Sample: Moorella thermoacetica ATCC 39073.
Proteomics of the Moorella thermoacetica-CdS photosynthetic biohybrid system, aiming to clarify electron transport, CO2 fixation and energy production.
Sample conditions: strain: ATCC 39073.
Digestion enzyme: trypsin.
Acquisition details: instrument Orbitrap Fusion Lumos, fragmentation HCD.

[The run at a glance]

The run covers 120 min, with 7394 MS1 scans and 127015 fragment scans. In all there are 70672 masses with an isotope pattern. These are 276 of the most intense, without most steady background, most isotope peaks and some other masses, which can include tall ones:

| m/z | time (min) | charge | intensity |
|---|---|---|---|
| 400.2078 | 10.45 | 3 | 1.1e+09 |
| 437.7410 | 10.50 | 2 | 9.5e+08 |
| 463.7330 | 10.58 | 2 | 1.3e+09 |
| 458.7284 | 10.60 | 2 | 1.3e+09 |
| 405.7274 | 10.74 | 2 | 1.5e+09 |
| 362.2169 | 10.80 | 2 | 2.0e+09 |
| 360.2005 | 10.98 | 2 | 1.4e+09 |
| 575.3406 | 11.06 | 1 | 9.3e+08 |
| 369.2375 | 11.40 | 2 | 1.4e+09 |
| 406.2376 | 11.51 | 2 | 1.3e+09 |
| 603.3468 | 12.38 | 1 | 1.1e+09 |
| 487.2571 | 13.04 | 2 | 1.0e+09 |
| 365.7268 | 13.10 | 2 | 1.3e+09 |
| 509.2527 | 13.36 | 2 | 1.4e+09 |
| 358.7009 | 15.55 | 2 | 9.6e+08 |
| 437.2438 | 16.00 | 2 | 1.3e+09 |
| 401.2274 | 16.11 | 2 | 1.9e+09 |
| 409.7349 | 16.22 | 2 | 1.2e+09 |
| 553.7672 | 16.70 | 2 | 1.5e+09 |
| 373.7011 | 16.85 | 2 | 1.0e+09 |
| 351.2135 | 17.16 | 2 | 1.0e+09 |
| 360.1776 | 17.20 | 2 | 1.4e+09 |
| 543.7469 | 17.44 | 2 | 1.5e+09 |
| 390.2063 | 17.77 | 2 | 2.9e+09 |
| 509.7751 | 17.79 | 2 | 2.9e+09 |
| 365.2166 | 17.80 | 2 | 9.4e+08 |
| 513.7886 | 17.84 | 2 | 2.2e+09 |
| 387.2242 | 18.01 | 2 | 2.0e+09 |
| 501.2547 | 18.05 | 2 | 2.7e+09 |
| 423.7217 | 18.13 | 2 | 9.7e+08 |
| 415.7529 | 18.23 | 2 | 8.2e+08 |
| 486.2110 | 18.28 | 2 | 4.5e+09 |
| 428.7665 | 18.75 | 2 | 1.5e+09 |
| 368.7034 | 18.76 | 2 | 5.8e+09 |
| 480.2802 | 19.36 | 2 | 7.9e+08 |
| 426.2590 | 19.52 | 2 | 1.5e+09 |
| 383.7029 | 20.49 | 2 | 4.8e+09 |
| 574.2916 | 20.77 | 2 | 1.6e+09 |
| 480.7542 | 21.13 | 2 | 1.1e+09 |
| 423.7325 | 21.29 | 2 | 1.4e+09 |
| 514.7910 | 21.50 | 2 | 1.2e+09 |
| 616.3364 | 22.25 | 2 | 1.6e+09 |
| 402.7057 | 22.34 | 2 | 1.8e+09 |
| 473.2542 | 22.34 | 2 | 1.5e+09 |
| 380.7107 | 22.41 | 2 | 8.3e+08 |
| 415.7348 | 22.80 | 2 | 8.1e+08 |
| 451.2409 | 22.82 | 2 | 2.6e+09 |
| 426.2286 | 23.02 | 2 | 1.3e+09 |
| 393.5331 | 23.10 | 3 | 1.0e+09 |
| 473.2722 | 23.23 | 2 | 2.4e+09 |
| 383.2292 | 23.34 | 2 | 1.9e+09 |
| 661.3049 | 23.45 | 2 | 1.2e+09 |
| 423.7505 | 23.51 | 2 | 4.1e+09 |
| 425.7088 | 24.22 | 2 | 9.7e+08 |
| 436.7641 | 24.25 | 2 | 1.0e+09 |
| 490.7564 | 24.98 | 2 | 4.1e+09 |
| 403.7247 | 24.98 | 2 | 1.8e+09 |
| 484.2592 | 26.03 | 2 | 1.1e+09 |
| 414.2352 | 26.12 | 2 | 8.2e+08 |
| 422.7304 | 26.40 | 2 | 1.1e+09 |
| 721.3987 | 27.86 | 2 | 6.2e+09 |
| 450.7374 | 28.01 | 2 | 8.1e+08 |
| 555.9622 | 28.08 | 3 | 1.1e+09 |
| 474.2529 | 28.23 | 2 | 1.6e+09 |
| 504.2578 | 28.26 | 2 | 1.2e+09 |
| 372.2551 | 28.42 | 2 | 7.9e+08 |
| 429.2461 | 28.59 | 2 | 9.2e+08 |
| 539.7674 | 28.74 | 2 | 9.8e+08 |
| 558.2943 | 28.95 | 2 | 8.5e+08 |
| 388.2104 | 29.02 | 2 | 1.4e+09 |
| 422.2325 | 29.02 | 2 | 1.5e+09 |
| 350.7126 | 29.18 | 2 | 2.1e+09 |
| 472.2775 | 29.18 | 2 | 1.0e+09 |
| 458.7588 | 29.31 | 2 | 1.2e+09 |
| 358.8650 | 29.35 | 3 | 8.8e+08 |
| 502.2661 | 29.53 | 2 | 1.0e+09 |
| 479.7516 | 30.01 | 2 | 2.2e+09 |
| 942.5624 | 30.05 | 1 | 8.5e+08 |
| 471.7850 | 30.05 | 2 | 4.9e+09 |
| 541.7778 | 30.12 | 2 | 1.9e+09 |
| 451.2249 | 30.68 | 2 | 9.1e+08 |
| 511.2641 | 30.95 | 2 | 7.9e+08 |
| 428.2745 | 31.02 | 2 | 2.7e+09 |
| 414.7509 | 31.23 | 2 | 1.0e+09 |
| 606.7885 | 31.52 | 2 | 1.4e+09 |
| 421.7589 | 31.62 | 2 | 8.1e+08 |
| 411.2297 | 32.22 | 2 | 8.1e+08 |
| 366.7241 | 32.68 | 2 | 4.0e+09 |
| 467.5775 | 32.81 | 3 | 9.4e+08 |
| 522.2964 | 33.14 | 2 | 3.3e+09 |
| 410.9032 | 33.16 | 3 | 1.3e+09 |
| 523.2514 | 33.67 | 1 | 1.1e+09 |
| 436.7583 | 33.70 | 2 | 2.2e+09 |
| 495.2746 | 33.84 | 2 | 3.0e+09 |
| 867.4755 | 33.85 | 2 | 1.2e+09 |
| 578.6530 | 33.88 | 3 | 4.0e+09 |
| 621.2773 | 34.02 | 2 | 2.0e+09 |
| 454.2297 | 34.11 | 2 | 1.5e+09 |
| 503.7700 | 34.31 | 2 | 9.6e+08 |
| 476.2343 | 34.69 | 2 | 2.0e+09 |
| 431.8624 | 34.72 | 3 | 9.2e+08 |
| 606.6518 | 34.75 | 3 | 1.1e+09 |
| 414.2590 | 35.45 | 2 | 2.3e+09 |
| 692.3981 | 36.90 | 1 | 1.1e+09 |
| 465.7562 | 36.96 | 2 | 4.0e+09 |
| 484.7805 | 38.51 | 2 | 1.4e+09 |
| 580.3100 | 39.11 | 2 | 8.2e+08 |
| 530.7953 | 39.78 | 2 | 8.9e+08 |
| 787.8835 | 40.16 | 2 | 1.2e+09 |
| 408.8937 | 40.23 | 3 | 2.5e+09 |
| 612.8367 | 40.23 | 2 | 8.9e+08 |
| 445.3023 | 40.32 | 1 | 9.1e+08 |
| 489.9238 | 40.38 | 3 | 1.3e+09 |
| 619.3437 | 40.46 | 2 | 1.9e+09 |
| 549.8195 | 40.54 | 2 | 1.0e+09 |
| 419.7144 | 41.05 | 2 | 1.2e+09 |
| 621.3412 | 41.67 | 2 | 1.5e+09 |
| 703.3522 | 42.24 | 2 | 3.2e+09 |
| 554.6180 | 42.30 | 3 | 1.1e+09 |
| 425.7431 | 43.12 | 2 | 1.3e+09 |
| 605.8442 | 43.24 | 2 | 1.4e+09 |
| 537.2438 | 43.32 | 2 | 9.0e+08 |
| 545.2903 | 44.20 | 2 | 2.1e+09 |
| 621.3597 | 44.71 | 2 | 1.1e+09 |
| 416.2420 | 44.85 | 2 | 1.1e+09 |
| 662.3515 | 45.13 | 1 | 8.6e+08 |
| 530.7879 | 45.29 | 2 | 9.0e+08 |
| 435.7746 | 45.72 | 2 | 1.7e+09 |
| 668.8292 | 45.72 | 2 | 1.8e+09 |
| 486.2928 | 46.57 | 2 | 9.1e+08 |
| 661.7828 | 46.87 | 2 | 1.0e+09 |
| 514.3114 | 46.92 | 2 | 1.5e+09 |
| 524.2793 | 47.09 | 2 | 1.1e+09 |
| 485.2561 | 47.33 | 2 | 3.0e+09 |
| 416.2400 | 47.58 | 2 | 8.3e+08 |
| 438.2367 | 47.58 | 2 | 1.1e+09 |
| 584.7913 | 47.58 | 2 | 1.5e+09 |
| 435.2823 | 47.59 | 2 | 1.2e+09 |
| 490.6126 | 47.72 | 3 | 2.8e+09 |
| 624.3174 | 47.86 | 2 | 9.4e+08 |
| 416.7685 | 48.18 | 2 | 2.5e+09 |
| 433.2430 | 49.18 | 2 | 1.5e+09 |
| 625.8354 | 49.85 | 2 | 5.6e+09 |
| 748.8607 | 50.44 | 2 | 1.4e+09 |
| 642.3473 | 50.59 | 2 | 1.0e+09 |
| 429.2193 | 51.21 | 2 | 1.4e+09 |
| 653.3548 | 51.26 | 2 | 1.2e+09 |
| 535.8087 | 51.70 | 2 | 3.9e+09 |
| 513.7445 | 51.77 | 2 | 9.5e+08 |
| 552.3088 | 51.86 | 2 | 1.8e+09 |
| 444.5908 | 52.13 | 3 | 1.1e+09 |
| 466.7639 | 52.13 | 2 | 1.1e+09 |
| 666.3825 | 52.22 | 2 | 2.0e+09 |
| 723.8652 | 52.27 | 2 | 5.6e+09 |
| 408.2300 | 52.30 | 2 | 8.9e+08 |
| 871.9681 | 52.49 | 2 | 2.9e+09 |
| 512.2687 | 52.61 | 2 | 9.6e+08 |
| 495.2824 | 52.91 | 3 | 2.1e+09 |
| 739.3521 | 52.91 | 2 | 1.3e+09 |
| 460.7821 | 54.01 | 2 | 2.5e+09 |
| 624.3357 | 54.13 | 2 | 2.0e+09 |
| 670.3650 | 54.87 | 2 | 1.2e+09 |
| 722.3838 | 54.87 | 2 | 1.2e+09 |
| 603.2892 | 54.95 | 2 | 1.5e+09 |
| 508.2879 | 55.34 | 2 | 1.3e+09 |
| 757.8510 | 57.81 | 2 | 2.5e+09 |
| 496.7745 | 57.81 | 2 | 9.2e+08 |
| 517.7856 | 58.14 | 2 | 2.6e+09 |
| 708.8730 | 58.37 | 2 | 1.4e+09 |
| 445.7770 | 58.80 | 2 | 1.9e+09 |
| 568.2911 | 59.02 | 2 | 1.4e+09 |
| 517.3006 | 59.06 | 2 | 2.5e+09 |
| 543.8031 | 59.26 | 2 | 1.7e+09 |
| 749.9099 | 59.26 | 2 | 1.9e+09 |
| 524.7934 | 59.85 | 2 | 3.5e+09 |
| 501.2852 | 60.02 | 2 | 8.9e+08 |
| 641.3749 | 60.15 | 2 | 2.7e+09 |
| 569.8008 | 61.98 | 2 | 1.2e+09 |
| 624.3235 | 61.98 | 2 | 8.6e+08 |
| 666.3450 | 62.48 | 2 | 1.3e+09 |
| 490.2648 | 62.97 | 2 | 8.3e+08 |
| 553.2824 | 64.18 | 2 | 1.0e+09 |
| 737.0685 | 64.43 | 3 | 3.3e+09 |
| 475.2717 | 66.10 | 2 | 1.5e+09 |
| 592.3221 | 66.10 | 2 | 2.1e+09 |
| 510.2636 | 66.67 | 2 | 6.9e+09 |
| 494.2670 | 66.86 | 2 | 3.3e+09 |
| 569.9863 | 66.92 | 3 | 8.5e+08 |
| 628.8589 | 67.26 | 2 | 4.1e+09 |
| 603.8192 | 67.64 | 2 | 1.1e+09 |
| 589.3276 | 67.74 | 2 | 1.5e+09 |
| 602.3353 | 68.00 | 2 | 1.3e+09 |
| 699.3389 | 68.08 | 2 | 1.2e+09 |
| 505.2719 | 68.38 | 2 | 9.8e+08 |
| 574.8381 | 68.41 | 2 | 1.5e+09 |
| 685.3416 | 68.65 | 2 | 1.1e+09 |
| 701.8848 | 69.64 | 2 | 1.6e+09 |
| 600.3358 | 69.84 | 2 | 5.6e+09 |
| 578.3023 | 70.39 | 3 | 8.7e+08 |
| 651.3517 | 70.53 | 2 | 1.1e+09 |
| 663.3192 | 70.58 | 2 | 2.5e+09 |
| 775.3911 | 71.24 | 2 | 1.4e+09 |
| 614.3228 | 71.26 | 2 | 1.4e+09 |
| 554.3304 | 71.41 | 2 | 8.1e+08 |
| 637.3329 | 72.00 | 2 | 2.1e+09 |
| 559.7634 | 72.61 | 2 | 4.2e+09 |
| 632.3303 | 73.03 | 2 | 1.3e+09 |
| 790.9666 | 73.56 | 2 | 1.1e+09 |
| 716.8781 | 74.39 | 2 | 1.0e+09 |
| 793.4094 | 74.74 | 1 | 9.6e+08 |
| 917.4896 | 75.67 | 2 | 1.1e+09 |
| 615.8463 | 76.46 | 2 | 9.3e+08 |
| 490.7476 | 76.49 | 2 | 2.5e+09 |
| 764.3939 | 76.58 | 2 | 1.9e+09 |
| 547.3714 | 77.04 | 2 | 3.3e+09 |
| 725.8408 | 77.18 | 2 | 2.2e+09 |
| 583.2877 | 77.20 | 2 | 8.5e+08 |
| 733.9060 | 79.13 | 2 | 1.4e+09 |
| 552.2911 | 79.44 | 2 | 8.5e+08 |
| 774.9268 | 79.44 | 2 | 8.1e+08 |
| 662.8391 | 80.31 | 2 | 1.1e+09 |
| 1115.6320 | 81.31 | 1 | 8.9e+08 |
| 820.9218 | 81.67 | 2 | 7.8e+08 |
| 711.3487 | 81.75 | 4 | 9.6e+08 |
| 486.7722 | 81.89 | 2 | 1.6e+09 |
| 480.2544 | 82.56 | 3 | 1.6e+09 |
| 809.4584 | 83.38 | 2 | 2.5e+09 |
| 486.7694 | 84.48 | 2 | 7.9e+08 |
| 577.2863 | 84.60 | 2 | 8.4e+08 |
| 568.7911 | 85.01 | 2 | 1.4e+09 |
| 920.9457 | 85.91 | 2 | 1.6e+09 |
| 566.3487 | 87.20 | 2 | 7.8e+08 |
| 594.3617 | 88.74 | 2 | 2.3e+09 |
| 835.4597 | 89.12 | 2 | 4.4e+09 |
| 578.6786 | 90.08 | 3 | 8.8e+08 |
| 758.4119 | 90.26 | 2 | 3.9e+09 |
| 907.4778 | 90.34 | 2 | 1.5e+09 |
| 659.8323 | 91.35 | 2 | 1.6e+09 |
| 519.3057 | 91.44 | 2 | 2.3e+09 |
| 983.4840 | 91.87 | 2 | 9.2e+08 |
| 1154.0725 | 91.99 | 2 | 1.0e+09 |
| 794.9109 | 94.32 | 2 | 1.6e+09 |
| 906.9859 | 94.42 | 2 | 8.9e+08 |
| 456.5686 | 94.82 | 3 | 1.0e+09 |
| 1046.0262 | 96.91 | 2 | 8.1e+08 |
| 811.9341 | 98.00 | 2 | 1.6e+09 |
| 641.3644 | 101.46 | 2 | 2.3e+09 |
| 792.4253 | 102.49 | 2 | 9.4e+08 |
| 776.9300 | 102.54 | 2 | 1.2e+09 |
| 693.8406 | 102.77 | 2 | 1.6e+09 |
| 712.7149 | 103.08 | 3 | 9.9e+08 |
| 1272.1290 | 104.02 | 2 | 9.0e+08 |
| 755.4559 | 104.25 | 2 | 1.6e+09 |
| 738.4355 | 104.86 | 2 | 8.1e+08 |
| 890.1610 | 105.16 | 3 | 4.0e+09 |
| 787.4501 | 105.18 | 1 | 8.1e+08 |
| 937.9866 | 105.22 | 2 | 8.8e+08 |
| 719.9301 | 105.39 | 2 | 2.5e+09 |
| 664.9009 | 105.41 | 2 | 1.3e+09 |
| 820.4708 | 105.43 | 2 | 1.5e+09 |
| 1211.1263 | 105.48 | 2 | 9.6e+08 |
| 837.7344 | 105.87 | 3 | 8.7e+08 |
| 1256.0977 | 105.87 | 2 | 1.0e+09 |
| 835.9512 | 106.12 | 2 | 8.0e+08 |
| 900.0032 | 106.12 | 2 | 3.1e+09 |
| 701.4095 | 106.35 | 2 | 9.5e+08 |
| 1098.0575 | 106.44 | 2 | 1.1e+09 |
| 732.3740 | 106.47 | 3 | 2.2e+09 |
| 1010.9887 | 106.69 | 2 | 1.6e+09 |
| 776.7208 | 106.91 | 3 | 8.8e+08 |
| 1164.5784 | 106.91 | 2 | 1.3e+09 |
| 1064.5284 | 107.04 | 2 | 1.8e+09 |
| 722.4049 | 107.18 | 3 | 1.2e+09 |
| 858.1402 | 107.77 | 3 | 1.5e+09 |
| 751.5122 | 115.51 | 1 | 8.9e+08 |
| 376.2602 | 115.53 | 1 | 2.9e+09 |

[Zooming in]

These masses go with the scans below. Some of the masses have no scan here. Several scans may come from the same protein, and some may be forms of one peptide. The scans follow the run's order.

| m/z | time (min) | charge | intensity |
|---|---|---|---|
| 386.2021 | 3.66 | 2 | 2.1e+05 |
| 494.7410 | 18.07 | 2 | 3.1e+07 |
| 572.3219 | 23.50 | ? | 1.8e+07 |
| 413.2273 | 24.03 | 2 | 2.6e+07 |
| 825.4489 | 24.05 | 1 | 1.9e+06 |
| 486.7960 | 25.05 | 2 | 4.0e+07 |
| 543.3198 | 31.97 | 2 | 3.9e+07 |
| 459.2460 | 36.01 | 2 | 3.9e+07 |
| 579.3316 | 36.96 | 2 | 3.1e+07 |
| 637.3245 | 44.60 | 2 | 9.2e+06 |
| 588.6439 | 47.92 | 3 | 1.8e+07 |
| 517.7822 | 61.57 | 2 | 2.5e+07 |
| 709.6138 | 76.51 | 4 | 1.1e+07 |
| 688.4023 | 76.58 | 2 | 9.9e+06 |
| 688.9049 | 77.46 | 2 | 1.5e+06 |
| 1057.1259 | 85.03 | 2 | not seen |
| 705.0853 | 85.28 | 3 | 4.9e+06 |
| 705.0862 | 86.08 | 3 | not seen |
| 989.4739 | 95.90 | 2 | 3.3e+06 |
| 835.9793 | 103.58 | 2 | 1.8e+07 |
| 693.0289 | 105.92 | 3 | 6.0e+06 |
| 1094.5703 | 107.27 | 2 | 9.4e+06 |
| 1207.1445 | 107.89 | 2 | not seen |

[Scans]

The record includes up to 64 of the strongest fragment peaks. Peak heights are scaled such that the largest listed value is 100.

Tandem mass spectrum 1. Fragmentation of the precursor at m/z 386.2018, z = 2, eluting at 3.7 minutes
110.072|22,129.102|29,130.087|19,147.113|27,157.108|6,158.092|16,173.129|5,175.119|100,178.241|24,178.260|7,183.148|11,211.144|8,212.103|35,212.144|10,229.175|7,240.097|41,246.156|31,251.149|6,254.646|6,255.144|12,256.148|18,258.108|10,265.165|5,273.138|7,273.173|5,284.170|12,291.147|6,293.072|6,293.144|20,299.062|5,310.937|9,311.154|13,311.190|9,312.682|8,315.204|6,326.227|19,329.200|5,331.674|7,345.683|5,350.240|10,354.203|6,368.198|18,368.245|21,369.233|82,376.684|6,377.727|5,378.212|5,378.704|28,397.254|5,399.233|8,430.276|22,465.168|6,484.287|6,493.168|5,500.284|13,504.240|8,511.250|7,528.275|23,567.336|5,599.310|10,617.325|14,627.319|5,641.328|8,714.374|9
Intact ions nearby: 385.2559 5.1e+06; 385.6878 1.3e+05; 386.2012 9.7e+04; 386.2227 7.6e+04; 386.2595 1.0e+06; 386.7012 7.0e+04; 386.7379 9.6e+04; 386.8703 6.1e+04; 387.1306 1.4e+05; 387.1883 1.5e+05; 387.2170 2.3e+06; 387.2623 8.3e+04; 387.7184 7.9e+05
Best hit: M[Oxidation]GHALAR
P(correct): 80%
Not ruled out: n/a
Source protein: Coenzyme A biosynthesis bifunctional protein CoaBC (coaBC, Q2RK29), if the peptide is right
Peak assignments:
110.072 → imm. H
157.108 → y1-H2O
158.092 → y1-NH3
175.119 → y1
246.156 → y2
284.170 → y5²⁺
312.682 → y6²⁺
354.203 → prec-CH4SO²⁺
430.276 → y4
567.336 → y5

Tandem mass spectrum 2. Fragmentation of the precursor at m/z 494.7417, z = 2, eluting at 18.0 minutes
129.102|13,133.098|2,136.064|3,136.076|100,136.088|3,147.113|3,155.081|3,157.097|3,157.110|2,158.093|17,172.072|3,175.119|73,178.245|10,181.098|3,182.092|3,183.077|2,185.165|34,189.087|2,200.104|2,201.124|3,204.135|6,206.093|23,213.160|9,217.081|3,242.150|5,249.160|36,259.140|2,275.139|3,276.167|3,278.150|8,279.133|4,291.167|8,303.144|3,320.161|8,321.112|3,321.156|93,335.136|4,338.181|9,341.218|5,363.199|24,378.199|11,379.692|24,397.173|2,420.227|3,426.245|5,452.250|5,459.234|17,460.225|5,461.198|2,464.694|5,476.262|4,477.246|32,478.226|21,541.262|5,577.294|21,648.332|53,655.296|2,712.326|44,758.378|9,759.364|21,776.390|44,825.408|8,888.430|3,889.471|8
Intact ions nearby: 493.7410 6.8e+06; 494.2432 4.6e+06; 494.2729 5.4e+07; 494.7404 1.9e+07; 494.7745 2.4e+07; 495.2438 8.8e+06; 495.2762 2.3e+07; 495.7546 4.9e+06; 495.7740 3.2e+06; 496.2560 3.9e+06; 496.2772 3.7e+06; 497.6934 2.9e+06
Best hit: YIGNYSSGK
P(correct): 99%
Not ruled out: n/a
Source protein: Coenzyme A biosynthesis bifunctional protein CoaBC (coaBC, Q2RK29)
Peak assignments:
129.102 → y1-H2O
136.076 → imm. Y
147.113 → y1
204.135 → y2
249.160 → a2
291.167 → y3
335.136 → internal GNY
378.199 → y4
541.262 → y5
712.326 → y7
825.408 → y8
Probable second peptide in the scan: VLQAVDSTR [z=2] - y1 175.119, b2 213.160, y2 276.167, b3 341.218, y3 363.199, y4 478.226, y5 577.294, y6 648.332, y7 776.390, y8 889.471

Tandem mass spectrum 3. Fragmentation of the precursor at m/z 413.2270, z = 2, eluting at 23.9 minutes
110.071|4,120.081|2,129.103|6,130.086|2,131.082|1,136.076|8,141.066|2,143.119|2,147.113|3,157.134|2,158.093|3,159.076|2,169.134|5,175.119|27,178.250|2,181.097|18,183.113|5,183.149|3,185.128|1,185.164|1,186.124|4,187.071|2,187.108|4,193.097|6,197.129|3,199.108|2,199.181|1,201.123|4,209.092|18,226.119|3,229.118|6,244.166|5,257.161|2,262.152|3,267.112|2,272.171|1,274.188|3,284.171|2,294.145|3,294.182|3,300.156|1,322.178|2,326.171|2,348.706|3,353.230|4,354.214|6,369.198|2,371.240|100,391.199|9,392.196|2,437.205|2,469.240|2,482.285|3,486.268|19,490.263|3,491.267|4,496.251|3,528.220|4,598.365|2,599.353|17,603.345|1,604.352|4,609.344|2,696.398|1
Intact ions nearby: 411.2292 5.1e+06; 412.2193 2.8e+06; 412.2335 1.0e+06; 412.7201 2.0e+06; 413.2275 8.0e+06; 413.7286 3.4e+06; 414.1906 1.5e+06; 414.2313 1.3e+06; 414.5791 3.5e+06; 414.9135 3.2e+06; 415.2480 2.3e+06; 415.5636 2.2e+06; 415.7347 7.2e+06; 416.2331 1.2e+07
Best hit: EPLDPVR
P(correct): 99%
Not ruled out: n/a
Source protein: Coenzyme A biosynthesis bifunctional protein CoaBC (coaBC, Q2RK29)
Peak assignments:
158.093 → y1-NH3
169.134 → internal PV-CO
175.119 → y1
197.129 → internal PV
199.108 → a2
201.123 → internal LD-CO
209.092 → b2-H2O
229.118 → internal LD
257.161 → y2-NH3
274.188 → y2
322.178 → b3-H2O
326.171 → internal PLD
348.706 → y6²⁺
353.230 → y3-H2O
354.214 → y3-NH3
371.240 → y3
437.205 → b4-H2O
469.240 → y4-NH3
486.268 → y4
599.353 → y5

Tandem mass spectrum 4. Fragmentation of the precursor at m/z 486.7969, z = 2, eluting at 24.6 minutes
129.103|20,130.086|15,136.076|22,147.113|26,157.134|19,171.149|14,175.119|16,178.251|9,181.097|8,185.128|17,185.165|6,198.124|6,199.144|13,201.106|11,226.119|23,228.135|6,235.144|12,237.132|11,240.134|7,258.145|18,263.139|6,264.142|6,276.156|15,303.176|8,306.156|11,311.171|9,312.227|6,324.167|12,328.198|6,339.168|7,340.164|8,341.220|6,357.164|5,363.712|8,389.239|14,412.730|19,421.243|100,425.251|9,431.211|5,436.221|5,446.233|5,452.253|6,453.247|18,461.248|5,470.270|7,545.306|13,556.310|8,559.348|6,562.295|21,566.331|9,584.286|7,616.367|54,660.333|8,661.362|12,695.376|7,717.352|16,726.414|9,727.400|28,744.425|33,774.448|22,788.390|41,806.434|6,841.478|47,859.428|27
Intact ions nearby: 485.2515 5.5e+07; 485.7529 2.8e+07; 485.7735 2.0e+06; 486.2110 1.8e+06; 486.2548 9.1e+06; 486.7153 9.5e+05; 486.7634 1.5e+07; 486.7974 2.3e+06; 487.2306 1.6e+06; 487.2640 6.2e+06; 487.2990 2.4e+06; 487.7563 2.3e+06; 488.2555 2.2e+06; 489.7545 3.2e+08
Best hit: VVLVTAGGTR
P(correct): 90%
Not ruled out: n/a
Source protein: Coenzyme A biosynthesis bifunctional protein CoaBC (coaBC, Q2RK29)
Peak assignments:
171.149 → a2
175.119 → y1
199.144 → b2
312.227 → b3
461.248 → y5
562.295 → y6
661.362 → y7
774.448 → y8
Probable second peptide in the scan: MPQGGIIEK [z=2] - y1 147.113, y2 276.156, y3 389.239, y5 559.348, b6 584.286, y6 616.367, y7 744.425, y8 841.478

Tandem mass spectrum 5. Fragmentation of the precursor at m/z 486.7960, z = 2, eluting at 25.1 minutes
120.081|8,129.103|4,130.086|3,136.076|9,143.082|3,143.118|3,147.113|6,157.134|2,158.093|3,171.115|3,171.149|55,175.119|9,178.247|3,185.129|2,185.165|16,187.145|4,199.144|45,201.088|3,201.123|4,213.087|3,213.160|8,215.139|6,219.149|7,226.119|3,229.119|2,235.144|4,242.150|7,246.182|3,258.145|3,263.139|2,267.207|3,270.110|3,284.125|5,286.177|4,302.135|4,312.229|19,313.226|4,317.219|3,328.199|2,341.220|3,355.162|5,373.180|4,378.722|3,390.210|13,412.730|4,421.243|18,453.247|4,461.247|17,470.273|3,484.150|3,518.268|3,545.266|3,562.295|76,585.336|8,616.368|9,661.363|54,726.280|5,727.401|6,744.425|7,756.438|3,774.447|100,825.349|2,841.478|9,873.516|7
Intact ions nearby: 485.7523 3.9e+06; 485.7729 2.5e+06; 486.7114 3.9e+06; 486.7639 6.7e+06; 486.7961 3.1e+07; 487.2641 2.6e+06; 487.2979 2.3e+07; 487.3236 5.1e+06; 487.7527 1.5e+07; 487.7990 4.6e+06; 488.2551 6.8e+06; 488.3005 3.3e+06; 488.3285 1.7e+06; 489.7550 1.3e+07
Same precursor as scan 4 and at about the same time. The peaks in common include scan 4's b2, b3, y1, y5, y6, y7 and y8.
Best hit: VVLVTAGGTR
P(correct): 99%
Not ruled out: n/a
Source protein: Coenzyme A biosynthesis bifunctional protein CoaBC (coaBC, Q2RK29)
Peak assignments:
158.093 → y1-NH3
171.149 → a2
175.119 → y1
185.165 → internal VL-CO
199.144 → b2
201.123 → internal VT
213.160 → internal VL
312.229 → b3
373.180 → y4-NH3
378.722 → y8-H2O²⁺
390.210 → y4
461.247 → y5
545.266 → y6-NH3
562.295 → y6
661.363 → y7
756.438 → y8-H2O
774.447 → y8
873.516 → y9

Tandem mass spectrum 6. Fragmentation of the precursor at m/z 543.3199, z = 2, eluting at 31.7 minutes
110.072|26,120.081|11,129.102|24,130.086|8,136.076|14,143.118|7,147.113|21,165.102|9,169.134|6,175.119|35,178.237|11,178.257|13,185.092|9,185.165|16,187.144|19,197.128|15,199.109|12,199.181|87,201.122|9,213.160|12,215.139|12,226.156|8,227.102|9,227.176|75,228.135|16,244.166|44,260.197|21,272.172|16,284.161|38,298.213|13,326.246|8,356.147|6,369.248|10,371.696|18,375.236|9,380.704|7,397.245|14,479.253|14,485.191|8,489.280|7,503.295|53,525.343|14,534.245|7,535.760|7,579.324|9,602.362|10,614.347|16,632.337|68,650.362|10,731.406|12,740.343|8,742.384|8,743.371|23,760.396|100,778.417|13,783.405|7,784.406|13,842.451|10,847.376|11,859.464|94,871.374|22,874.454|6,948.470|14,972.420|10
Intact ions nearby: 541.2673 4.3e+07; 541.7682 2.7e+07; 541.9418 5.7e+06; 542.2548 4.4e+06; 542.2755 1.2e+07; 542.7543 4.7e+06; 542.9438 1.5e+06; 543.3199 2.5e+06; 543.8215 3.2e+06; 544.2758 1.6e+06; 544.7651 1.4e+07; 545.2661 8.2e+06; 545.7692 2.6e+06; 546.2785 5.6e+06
Best hit: LLVQEGATVR
P(correct): 99%
Not ruled out: n/a
Source protein: Coenzyme A biosynthesis bifunctional protein CoaBC (coaBC, Q2RK29)
Peak assignments:
175.119 → y1
185.165 → internal LV-CO
199.181 → a2
201.122 → internal TV
213.160 → internal LV
227.176 → b2
228.135 → internal VQ
326.246 → b3
371.696 → y7-H2O²⁺
375.236 → y3
380.704 → y7²⁺
503.295 → y5
632.337 → y6
742.384 → y7-H2O
743.371 → y7-NH3
760.396 → y7
859.464 → y8

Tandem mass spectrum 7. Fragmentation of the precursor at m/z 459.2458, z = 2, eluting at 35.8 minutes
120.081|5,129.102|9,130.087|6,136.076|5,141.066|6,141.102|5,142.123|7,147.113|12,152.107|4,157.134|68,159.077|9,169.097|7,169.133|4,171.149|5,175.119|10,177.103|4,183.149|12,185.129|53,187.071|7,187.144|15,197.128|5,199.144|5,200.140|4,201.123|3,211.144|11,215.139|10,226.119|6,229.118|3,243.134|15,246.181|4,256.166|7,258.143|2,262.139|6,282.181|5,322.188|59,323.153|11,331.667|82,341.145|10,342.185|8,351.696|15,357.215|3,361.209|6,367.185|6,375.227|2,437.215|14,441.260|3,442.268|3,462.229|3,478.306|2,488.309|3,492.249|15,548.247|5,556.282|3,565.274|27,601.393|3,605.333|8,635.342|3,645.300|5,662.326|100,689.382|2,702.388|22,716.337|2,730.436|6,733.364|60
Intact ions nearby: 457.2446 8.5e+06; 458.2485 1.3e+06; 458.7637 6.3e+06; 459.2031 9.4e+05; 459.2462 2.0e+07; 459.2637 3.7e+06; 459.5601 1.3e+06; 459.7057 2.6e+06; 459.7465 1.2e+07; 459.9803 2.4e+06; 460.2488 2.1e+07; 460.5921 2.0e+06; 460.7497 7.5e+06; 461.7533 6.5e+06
Best hit: ALAPQDFR
P(correct): 99%
Not ruled out: n/a
Source protein: Coenzyme A biosynthesis bifunctional protein CoaBC (coaBC, Q2RK29)
Peak assignments:
120.081 → imm. F
141.102 → internal AP-CO
157.134 → a2
169.097 → internal AP
175.119 → y1
185.129 → b2
226.119 → internal PQ
256.166 → b3
282.181 → internal LAP
322.188 → y2
323.153 → y5-NH3²⁺
331.667 → y5²⁺
341.145 → internal PQD
367.185 → y6²⁺
437.215 → y3
548.247 → y4-NH3
565.274 → y4
645.300 → y5-NH3
662.326 → y5
716.337 → y6-NH3
733.364 → y6

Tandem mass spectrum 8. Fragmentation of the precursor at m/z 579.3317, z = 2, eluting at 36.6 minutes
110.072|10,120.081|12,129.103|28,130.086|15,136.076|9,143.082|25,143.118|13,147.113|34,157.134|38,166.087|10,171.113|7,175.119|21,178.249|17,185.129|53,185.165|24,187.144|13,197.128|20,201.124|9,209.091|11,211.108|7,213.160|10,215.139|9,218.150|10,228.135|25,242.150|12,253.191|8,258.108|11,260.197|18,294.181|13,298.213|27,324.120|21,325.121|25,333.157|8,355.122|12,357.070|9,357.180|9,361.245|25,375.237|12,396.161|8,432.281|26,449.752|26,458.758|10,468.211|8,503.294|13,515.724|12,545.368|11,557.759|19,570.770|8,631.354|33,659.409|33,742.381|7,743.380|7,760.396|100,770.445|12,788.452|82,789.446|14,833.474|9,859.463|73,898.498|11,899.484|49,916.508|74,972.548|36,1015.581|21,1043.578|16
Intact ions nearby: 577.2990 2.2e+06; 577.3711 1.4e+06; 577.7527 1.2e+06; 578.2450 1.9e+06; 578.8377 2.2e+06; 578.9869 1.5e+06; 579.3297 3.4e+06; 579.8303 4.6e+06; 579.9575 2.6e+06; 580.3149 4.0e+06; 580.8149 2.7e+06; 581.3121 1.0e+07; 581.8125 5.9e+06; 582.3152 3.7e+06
Best hit: AAVQENLATLK
P(correct): 99%
Not ruled out: n/a
Source protein: Coenzyme A biosynthesis bifunctional protein CoaBC (coaBC, Q2RK29)
Peak assignments:
129.103 → y1-H2O
130.086 → y1-NH3
143.082 → b2
147.113 → y1
242.150 → b3
260.197 → y2
357.180 → internal VQE
361.245 → y3
432.281 → y4
449.752 → y8-H2O²⁺
458.758 → y8²⁺
545.368 → y5
659.409 → y6
770.445 → y7-H2O
788.452 → y7
898.498 → y8-H2O
899.484 → y8-NH3
916.508 → y8
1015.581 → y9
Probable second peptide in the scan: LALVEQQTVR [z=2] - y1 175.119, b2 185.129, b3 298.213, y3 375.237, y4 503.294, y5 631.354, y6 760.396, y7 859.463, y8 972.548, y9 1043.578

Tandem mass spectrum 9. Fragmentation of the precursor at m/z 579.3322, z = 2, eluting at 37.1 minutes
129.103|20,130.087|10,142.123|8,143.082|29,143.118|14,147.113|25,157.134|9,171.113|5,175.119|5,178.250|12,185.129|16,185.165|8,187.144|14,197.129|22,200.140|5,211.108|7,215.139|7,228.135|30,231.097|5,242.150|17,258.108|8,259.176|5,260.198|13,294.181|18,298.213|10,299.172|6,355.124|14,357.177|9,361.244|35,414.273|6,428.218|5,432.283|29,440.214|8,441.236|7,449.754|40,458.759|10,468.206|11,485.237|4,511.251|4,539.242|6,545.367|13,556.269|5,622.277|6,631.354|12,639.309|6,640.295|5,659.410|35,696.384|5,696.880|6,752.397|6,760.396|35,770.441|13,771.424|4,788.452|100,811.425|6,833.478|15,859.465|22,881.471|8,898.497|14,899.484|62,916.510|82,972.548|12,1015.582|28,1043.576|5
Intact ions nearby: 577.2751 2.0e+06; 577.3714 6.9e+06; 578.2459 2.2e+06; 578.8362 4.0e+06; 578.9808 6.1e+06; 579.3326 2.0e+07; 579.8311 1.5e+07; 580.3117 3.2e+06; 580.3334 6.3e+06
Same precursor as scan 8 and at about the same time. The peaks in common include that scan's y3, y4, y5, y6, y7, y8, y8²⁺ and y9.
Best hit: AAVQENLATLK
P(correct): 99%
Not ruled out: n/a
Source protein: Coenzyme A biosynthesis bifunctional protein CoaBC (coaBC, Q2RK29)
Peak assignments:
129.103 → y1-H2O
130.087 → y1-NH3
143.082 → b2
143.118 → internal AV-CO
147.113 → y1
171.113 → internal AV
187.144 → internal TL-CO
197.129 → internal TL-H2O
200.140 → internal VQ-CO
215.139 → internal TL
228.135 → internal VQ
242.150 → b3
258.108 → internal QE
260.198 → y2
299.172 → internal AVQ
357.177 → internal VQE
361.244 → y3
414.273 → y4-H2O
432.283 → y4
449.754 → y8-H2O²⁺
458.759 → y8²⁺
485.237 → internal QENL
545.367 → y5
659.410 → y6
770.441 → y7-H2O
771.424 → y7-NH3
788.452 → y7
898.497 → y8-H2O
899.484 → y8-NH3
916.510 → y8
1015.582 → y9
Probable second peptide in the scan: LALVEQQTVR [z=2] - y1 175.119, b2 185.129, b3 298.213, y5 631.354, y6 760.396, y7 859.465, y8 972.548

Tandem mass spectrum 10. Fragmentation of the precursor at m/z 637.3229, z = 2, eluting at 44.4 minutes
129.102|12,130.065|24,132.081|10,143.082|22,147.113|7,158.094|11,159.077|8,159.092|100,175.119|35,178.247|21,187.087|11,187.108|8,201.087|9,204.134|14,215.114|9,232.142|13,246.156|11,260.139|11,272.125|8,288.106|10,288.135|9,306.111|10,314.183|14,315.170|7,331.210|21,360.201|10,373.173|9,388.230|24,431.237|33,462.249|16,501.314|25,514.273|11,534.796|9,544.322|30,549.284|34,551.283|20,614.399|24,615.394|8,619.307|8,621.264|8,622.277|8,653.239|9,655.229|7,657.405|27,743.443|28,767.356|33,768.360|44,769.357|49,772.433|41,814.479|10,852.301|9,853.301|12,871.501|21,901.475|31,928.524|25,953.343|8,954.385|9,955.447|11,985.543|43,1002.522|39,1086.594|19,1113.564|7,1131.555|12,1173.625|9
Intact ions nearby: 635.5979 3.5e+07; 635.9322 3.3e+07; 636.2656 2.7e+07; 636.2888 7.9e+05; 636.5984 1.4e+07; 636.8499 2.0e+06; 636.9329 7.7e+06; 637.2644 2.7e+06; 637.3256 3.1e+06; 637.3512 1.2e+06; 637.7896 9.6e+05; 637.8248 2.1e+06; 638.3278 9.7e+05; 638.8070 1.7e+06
Best hit: AAETEDLLANAR
P(correct): 99%
Not ruled out: n/a
Source protein: Coenzyme A biosynthesis bifunctional protein CoaBC (coaBC, Q2RK29)
Peak assignments:
143.082 → b2
158.094 → y1-NH3
175.119 → y1
246.156 → y2
272.125 → b3
360.201 → y3
373.173 → b4
431.237 → y4
544.322 → y5
657.405 → y6
772.433 → y7
901.475 → y8
1002.522 → y9
1113.564 → y10-H2O

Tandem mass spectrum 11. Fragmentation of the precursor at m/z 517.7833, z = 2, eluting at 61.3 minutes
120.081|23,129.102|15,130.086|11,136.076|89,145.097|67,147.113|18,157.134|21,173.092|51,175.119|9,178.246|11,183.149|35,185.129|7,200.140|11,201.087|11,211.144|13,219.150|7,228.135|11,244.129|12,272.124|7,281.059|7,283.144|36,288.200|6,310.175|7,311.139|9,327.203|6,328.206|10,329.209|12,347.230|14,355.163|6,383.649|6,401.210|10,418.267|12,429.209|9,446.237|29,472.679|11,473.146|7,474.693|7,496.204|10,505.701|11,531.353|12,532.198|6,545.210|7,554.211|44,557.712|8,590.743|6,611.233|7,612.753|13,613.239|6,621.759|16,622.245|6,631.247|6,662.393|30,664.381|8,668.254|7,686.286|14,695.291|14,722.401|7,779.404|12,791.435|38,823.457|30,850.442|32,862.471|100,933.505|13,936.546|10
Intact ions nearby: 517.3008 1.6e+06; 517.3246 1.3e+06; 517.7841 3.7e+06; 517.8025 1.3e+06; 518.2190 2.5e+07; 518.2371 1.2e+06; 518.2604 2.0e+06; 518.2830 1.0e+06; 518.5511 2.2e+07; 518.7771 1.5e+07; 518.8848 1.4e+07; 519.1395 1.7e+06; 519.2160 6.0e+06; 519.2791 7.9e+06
Best hit: TAAEMLASLK
P(correct): 99%
Not ruled out: n/a
Source protein: Coenzyme A biosynthesis bifunctional protein CoaBC (coaBC, Q2RK29)
Peak assignments:
129.102 → y1-H2O
130.086 → y1-NH3
145.097 → a2
147.113 → y1
173.092 → b2
244.129 → b3
272.124 → internal AAE
347.230 → y3
355.163 → b4-H2O
418.267 → y4
531.353 → y5
662.393 → y6
791.435 → y7
862.471 → y8
933.505 → y9

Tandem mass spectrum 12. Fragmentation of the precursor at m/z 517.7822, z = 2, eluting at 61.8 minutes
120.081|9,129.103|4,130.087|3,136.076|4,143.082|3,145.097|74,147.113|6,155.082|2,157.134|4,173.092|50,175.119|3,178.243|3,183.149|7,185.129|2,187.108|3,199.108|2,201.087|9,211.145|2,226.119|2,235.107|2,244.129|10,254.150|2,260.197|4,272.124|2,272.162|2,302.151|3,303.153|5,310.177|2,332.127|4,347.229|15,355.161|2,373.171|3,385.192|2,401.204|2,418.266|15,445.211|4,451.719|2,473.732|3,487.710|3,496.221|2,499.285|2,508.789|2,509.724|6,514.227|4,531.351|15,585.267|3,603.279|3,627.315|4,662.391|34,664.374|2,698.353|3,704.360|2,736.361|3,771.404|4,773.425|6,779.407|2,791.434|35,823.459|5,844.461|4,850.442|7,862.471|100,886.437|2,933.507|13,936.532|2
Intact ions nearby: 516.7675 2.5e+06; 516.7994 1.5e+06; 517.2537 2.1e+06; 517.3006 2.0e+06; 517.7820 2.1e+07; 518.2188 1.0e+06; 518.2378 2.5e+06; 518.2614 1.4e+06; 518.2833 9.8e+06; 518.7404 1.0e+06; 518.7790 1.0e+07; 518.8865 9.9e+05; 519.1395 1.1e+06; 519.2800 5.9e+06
Same precursor as scan 11. Recurring here: that scan's y1, y3, y4, y5, y6, y7, y8 and y9.
Best hit: TAAEMLASLK
P(correct): 99%
Not ruled out: n/a
Source protein: Coenzyme A biosynthesis bifunctional protein CoaBC (coaBC, Q2RK29)
Peak assignments:
129.103 → y1-H2O
130.087 → y1-NH3
143.082 → internal AA
145.097 → a2
147.113 → y1
155.082 → b2-H2O
157.134 → internal LA-CO
173.092 → b2
185.129 → internal LA
201.087 → internal AE
226.119 → b3-H2O
244.129 → b3
254.150 → internal LAS-H2O
260.197 → y2
272.124 → internal AAE
272.162 → internal LAS
332.127 → internal AEM
347.229 → y3
355.161 → b4-H2O
373.171 → b4
418.266 → y4
445.211 → internal AEML
531.351 → y5
662.391 → y6
773.425 → y7-H2O
791.434 → y7
844.461 → y8-H2O
862.471 → y8
933.507 → y9

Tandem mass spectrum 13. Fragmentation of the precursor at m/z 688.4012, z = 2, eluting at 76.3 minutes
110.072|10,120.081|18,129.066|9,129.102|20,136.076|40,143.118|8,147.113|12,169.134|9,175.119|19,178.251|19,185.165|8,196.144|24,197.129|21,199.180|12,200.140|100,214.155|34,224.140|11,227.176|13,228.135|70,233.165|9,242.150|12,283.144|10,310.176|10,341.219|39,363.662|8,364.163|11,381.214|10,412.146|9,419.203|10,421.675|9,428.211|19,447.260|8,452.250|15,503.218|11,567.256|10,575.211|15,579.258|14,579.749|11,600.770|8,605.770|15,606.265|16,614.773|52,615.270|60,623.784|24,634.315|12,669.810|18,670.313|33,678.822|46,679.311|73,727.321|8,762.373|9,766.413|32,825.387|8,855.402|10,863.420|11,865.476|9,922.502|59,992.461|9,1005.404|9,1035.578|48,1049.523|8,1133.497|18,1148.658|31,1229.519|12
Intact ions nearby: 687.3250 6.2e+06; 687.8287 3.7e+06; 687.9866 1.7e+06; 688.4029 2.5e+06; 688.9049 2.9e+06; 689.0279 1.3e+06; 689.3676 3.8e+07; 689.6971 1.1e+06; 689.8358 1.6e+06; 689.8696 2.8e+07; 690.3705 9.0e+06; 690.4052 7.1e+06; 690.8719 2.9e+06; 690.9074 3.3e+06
Best hit: NIILGVSGGIAAYK
P(correct): 99%
Not ruled out: n/a
Source protein: Coenzyme A biosynthesis bifunctional protein CoaBC (coaBC, Q2RK29)
Peak assignments:
129.102 → y1-H2O
136.076 → imm. Y
147.113 → y1
200.140 → a2
228.135 → b2
242.150 → internal GIA
310.176 → y2
341.219 → b3
381.214 → y3
452.250 → y4
766.413 → y8
865.476 → y9
922.502 → y10
1035.578 → y11
1148.658 → y12

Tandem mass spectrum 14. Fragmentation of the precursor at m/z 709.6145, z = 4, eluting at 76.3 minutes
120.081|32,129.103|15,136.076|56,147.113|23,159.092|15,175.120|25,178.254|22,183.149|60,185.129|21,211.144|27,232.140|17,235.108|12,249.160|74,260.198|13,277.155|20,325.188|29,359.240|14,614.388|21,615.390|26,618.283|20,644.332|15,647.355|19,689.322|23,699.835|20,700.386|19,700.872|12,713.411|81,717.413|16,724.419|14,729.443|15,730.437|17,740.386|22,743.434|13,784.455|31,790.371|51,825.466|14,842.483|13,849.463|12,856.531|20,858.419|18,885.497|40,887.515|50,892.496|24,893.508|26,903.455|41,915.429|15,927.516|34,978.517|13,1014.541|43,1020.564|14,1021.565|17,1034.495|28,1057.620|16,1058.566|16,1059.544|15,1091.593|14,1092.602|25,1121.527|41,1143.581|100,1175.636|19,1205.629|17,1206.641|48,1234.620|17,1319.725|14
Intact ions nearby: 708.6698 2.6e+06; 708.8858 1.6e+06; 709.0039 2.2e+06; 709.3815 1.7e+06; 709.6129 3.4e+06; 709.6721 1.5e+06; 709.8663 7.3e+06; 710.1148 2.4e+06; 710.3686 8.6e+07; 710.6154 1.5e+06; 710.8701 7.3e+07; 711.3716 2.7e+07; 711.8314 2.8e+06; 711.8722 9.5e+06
Best hit: STLTGHPALTETFGEGSGGPLTHIDLAR
P(correct): 85%
Not ruled out: n/a
Source protein: Coenzyme A biosynthesis bifunctional protein CoaBC (coaBC, Q2RK29)
Peak assignments:
120.081 → imm. F
175.120 → y1
359.240 → y3
647.355 → y13²⁺
724.419 → y6
740.386 → y15²⁺
825.466 → y7

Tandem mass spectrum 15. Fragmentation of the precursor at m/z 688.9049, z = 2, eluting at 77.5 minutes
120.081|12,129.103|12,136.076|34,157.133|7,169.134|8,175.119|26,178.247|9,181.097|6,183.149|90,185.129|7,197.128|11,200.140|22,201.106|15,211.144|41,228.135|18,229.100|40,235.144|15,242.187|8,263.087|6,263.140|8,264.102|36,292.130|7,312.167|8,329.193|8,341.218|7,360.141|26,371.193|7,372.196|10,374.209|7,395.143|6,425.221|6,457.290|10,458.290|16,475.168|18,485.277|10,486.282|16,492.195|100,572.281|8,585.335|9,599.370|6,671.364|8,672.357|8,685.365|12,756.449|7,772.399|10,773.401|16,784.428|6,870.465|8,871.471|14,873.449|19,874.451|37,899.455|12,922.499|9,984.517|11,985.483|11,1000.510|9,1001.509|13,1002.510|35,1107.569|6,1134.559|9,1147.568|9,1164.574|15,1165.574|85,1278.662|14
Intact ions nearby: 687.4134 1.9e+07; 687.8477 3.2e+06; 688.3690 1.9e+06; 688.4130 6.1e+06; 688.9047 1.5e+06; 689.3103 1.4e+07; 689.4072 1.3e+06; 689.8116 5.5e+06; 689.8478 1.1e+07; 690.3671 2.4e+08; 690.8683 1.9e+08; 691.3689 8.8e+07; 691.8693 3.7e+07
Best hit: not identified

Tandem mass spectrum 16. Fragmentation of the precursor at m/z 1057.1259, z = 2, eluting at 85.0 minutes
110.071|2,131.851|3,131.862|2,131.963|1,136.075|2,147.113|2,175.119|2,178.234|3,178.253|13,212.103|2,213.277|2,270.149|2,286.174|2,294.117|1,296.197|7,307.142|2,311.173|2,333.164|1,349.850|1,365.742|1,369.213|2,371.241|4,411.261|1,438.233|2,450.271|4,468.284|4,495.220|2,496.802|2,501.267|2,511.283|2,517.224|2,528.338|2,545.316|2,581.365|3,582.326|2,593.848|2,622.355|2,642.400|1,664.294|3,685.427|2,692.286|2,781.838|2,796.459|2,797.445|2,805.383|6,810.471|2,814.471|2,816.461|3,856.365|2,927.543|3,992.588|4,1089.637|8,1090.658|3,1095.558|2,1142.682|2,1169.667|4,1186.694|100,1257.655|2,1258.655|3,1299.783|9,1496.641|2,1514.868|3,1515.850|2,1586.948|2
Best hit: VTLITASQLPPPPGVTAVPVR
P(correct): 90%
Not ruled out: n/a
Source protein: Coenzyme A biosynthesis bifunctional protein CoaBC (coaBC, Q2RK29)
Peak assignments:
175.119 → y1
286.174 → internal ITA
296.197 → b3-H2O
369.213 → internal TAVP
371.241 → y3
496.802 → y10²⁺
528.338 → b5
545.316 → y11²⁺
581.365 → b6-H2O
593.848 → y12²⁺
642.400 → y6
796.459 → b8-H2O
797.445 → b8-NH3
814.471 → b8
927.543 → b9
992.588 → y10
1089.637 → y11
1169.667 → y12-NH3
1186.694 → y12
1299.783 → y13
1514.868 → y15

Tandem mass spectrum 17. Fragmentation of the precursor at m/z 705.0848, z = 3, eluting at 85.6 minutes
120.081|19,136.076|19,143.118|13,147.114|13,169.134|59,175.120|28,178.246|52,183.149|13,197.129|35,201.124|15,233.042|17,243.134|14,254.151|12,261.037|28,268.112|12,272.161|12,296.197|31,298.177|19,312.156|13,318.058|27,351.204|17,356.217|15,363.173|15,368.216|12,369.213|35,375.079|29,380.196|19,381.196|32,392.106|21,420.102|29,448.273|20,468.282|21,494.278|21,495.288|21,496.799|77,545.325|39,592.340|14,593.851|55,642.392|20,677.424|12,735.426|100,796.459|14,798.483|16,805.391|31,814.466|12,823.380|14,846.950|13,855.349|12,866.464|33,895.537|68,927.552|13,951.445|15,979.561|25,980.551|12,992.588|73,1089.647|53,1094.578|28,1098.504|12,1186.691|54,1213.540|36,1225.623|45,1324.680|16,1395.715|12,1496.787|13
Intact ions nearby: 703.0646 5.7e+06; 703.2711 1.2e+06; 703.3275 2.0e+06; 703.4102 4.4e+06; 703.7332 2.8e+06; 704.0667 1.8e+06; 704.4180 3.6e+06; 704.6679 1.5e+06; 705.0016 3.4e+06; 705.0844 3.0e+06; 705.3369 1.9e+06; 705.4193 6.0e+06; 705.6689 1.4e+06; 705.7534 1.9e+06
Same neutral mass as scan 16, at another charge. Shared peaks include that scan's y1, y6, y10, y10²⁺, y11, y11²⁺, y12 and y12²⁺.
Best hit: VTLITASQLPPPPGVTAVPVR
P(correct): 90%
Not ruled out: n/a
Source protein: Coenzyme A biosynthesis bifunctional protein CoaBC (coaBC, Q2RK29)
Peak assignments:
175.120 → y1
201.124 → b2
254.151 → internal PGV
272.161 → internal VTA
296.197 → b3-H2O
351.204 → internal PPGV
369.213 → internal TAVP
448.273 → y9²⁺
496.799 → y10²⁺
545.325 → y11²⁺
593.851 → y12²⁺
642.392 → y6
796.459 → b8-H2O
798.483 → y8
814.466 → b8
895.537 → y9
927.552 → b9
992.588 → y10
1089.647 → y11
1186.691 → y12

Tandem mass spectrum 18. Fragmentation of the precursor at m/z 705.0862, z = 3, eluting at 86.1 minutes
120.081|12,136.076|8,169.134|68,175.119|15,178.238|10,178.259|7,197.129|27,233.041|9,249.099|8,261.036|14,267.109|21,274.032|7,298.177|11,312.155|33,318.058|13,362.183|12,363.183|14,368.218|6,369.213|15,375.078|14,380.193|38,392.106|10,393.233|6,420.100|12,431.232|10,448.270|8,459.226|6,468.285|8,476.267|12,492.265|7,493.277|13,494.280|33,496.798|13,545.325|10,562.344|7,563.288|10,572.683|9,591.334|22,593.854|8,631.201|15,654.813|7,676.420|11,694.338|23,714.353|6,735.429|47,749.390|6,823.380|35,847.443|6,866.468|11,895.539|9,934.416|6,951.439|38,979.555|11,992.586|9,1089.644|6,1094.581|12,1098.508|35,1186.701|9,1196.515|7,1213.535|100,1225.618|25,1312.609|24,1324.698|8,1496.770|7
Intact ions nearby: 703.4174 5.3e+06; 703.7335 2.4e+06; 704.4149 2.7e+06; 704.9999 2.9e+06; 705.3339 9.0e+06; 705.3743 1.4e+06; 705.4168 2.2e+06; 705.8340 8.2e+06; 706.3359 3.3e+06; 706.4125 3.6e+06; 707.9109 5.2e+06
Same neutral mass as scan 16, in a different charge state. Recurring here: scan 16's y1, y10, y10²⁺, y11, y11²⁺, y12 and y12²⁺.
Best hit: VTLITASQLPPPPGVTAVPVR
P(correct): 90%
Not ruled out: n/a
Source protein: Coenzyme A biosynthesis bifunctional protein CoaBC (coaBC, Q2RK29)
Peak assignments:
175.119 → y1
448.270 → y9²⁺
496.798 → y10²⁺
545.325 → y11²⁺
593.854 → y12²⁺
895.539 → y9
992.586 → y10
1089.644 → y11
1186.701 → y12

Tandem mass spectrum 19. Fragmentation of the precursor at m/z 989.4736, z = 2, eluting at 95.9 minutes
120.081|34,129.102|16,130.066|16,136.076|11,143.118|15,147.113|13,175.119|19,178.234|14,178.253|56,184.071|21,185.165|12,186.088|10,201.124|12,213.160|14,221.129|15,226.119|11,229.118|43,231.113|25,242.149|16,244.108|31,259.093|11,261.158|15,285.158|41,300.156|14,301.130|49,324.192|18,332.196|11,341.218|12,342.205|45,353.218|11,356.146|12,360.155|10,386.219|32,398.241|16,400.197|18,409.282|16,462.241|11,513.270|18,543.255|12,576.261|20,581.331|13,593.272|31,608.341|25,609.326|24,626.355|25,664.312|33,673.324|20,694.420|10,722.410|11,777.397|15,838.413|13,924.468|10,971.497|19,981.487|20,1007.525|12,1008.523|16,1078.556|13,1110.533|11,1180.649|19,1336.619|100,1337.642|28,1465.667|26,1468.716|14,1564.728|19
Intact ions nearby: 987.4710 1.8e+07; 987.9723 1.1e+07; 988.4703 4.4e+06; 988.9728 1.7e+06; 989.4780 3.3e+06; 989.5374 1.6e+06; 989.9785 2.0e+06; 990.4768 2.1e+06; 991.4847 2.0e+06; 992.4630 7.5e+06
Best hit: GWGIVEPEEGFLAC[Carbamidomethyl]GATGK
P(correct): 99%
Not ruled out: n/a
Source protein: Coenzyme A biosynthesis bifunctional protein CoaBC (coaBC, Q2RK29)
Peak assignments:
120.081 → imm. F
129.102 → y1-H2O
147.113 → y1
244.108 → b2
301.130 → b3
324.192 → internal IVE-H2O
332.196 → internal FLA
342.205 → internal IVE
356.146 → internal EPE
593.272 → y6
664.312 → y7
673.324 → internal PEEGFL
777.397 → y8
924.468 → y9
981.487 → y10
1110.533 → y11
1336.619 → y13
1465.667 → y14
1564.728 → y15

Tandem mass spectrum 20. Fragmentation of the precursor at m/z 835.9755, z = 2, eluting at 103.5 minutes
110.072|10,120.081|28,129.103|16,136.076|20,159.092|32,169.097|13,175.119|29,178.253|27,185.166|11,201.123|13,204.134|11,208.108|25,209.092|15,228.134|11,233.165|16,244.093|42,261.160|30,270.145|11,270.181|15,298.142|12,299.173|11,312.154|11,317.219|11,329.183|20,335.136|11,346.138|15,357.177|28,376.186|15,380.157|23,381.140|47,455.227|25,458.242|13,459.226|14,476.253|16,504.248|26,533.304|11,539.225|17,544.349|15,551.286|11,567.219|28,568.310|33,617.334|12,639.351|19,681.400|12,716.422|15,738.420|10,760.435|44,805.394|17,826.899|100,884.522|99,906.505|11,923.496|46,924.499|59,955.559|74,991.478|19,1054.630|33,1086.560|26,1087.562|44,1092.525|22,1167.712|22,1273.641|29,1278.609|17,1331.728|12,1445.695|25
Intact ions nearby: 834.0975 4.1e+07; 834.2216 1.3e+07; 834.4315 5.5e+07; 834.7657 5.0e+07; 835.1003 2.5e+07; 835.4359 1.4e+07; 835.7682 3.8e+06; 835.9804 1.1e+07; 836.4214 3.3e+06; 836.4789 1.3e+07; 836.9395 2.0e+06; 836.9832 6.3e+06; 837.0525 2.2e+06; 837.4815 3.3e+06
Best hit: GADLFLVAPATANILGK
P(correct): 99%
Not ruled out: n/a
Source protein: Coenzyme A biosynthesis bifunctional protein CoaBC (coaBC, Q2RK29)
Peak assignments:
120.081 → imm. F
129.103 → y1-H2O
204.134 → y2
244.093 → b3
270.145 → internal PAT
299.173 → internal ANI
317.219 → y3
329.183 → a4
357.177 → b4
376.186 → internal DLF
455.227 → internal PATAN
476.253 → a5
504.248 → b5
544.349 → y5
568.310 → internal PATANI
617.334 → b6
716.422 → y7
884.522 → y9
955.559 → y10
1054.630 → y11
1167.712 → y12

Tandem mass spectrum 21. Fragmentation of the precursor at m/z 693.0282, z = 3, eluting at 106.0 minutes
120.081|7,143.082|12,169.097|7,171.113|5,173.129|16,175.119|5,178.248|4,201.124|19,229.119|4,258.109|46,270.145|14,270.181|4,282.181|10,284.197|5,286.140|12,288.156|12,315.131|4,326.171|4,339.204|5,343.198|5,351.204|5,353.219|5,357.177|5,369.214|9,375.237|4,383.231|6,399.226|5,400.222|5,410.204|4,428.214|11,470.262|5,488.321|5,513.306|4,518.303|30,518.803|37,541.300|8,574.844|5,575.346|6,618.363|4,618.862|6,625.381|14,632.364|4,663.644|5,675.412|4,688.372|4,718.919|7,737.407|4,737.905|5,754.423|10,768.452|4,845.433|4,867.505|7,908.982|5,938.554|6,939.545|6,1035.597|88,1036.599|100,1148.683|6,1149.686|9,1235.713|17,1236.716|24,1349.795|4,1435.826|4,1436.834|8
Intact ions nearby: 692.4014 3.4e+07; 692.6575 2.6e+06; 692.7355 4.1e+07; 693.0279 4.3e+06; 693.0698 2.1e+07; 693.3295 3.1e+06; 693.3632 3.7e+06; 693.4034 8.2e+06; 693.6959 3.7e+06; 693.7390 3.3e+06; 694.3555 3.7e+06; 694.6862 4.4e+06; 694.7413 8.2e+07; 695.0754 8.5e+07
Best hit: FNGADVVIMAAAVADFRPGR
P(correct): 55%
Not ruled out: n/a
Source protein: Coenzyme A biosynthesis bifunctional protein CoaBC (coaBC, Q2RK29), if the peptide is right
Peak assignments:
120.081 → imm. F
175.119 → y1
632.364 → y5
737.407 → y14²⁺
737.905 → y14²⁺ 13C
Probable second peptide in the scan: AADLGLVSISLPALEHLVTR [z=3] - b2 143.082, b3 258.109, y3 375.237, b5 428.214, y4 488.321, b6 541.300, y5 625.381, y6 754.423, y7 867.505, y9 1035.597, y10 1148.683, y11 1235.713, y13 1435.826

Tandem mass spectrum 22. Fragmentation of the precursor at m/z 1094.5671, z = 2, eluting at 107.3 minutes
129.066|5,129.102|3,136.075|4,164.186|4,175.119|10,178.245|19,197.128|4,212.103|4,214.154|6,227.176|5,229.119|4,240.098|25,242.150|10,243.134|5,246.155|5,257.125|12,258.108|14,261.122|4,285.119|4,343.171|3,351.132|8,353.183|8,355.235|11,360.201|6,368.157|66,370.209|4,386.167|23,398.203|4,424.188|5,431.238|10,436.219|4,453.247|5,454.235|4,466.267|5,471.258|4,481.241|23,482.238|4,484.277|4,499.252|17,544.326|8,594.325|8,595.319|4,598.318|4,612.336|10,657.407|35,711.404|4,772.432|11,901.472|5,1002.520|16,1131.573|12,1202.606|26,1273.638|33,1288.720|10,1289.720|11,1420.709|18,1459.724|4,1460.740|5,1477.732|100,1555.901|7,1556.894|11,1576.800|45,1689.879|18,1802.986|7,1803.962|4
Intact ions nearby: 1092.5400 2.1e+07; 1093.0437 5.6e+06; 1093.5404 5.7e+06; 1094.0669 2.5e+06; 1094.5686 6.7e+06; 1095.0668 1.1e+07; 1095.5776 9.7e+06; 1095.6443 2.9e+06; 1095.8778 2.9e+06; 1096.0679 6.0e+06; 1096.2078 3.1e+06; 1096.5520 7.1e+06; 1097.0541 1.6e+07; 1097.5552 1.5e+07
Relative to scan 10, this peptide measures about 914.49 Da heavier. The peaks in common include that scan's y2, y3, y4, y5, y6, y7, y8 and y9.
Best hit: EQQLLVGFAAETEDLLANAR
P(correct): 99%
Not ruled out: n/a
Source protein: Coenzyme A biosynthesis bifunctional protein CoaBC (coaBC, Q2RK29)
Peak assignments:
175.119 → y1
214.154 → internal QL-CO
227.176 → internal LL
229.119 → internal DL
240.098 → b2-H2O
242.150 → internal QL
246.155 → y2
257.125 → internal QQ
258.108 → b2
343.171 → y3-NH3
355.235 → internal QLL
360.201 → y3
368.157 → b3-H2O
370.209 → internal QQL
386.167 → b3
431.238 → y4
471.258 → a4
481.241 → b4-H2O
499.252 → b4
544.326 → y5
594.325 → b5-H2O
595.319 → b5-NH3
612.336 → b5
657.407 → y6
711.404 → b6
772.432 → y7
901.472 → y8
1002.520 → y9
1131.573 → y10
1202.606 → y11
1273.638 → y12
1420.709 → y13
1459.724 → y14-H2O
1477.732 → y14
1576.800 → y15
1689.879 → y16
1802.986 → y17

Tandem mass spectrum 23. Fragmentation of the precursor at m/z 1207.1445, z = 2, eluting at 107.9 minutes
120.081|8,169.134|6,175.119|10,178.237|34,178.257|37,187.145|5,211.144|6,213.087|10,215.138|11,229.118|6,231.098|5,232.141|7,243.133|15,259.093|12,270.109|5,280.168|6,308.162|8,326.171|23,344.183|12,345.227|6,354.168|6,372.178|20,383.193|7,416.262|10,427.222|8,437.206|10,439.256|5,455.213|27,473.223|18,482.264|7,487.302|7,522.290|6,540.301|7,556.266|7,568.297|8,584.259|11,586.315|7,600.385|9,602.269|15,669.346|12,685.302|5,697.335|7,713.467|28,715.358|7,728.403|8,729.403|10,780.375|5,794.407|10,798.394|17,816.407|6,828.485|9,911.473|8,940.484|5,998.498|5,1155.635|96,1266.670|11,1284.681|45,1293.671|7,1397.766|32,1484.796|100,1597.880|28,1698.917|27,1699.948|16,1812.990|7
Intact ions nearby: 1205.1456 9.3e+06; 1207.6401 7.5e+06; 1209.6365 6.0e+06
Best hit: ETLEELTISLEPTEDILAALGR
P(correct): 99%
Not ruled out: n/a
Source protein: Coenzyme A biosynthesis bifunctional protein CoaBC (coaBC, Q2RK29)
Peak assignments:
175.119 → y1
187.145 → internal TL-CO
213.087 → b2-H2O
215.138 → internal TL
229.118 → internal DI
231.098 → b2
232.141 → y2
243.133 → internal LE
259.093 → internal EE
326.171 → b3-H2O
344.183 → b3
345.227 → y3
354.168 → internal LEE-H2O
372.178 → internal LEE
416.262 → y4
427.222 → internal SLEP
455.213 → b4-H2O
473.223 → b4
487.302 → y5
556.266 → internal PTEDI
584.259 → b5-H2O
600.385 → y6
602.269 → b5
669.346 → internal PTEDIL
697.335 → b6-H2O
713.467 → y7
715.358 → b6
798.394 → b7-H2O
816.407 → b7
911.473 → b8-H2O
998.498 → b9-H2O
1155.635 → y11
1266.670 → y12-H2O
1284.681 → y12
1397.766 → y13
1484.796 → y14
1597.880 → y15
1698.917 → y16

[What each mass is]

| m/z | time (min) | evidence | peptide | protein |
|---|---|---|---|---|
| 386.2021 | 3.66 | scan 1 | M[Oxidation]GHALAR (uncertain) | coaBC, if the peptide is right |
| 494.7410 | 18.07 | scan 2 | YIGNYSSGK | coaBC |
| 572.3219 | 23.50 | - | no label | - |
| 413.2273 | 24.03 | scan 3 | EPLDPVR | coaBC |
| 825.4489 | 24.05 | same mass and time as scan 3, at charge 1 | EPLDPVR | coaBC |
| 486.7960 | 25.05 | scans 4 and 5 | VVLVTAGGTR | coaBC |
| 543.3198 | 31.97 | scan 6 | LLVQEGATVR | coaBC |
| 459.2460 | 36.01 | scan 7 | ALAPQDFR | coaBC |
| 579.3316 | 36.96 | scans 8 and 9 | AAVQENLATLK | coaBC |
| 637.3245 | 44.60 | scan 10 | AAETEDLLANAR | coaBC |
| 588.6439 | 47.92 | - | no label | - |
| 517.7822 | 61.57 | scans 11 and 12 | TAAEMLASLK | coaBC |
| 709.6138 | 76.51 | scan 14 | STLTGHPALTETFGEGSGGPLTHIDLAR | coaBC |
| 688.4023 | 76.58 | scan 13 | NIILGVSGGIAAYK | coaBC |
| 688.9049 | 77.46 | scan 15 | no label | - |
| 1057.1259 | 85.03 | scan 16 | VTLITASQLPPPPGVTAVPVR | coaBC |
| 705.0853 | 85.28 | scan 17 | VTLITASQLPPPPGVTAVPVR | coaBC |
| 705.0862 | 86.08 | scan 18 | VTLITASQLPPPPGVTAVPVR | coaBC |
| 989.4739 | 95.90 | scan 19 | GWGIVEPEEGFLAC[Carbamidomethyl]GATGK | coaBC |
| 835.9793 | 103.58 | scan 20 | GADLFLVAPATANILGK | coaBC |
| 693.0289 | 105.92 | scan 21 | FNGADVVIMAAAVADFRPGR (uncertain) | coaBC, if the peptide is right |
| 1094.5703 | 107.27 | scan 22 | EQQLLVGFAAETEDLLANAR | coaBC |
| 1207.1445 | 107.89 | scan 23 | ETLEELTISLEPTEDILAALGR | coaBC |

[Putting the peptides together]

- Scans 2, 3, 4, 5, 6, 7, 8, 9, 10, 11, 12, 13, 14, 16, 17, 18, 19, 20, 22 and 23: 15 peptides of Coenzyme A biosynthesis bifunctional protein CoaBC (coaBC, Q2RK29). These scans cover residues 8-21, 28-37, 54-98, 133-143, 146-164, 180-187, 190-215, 231-261, 292-313 and 316-335 of its 410 residues. Scans 1 and 21 may belong here too.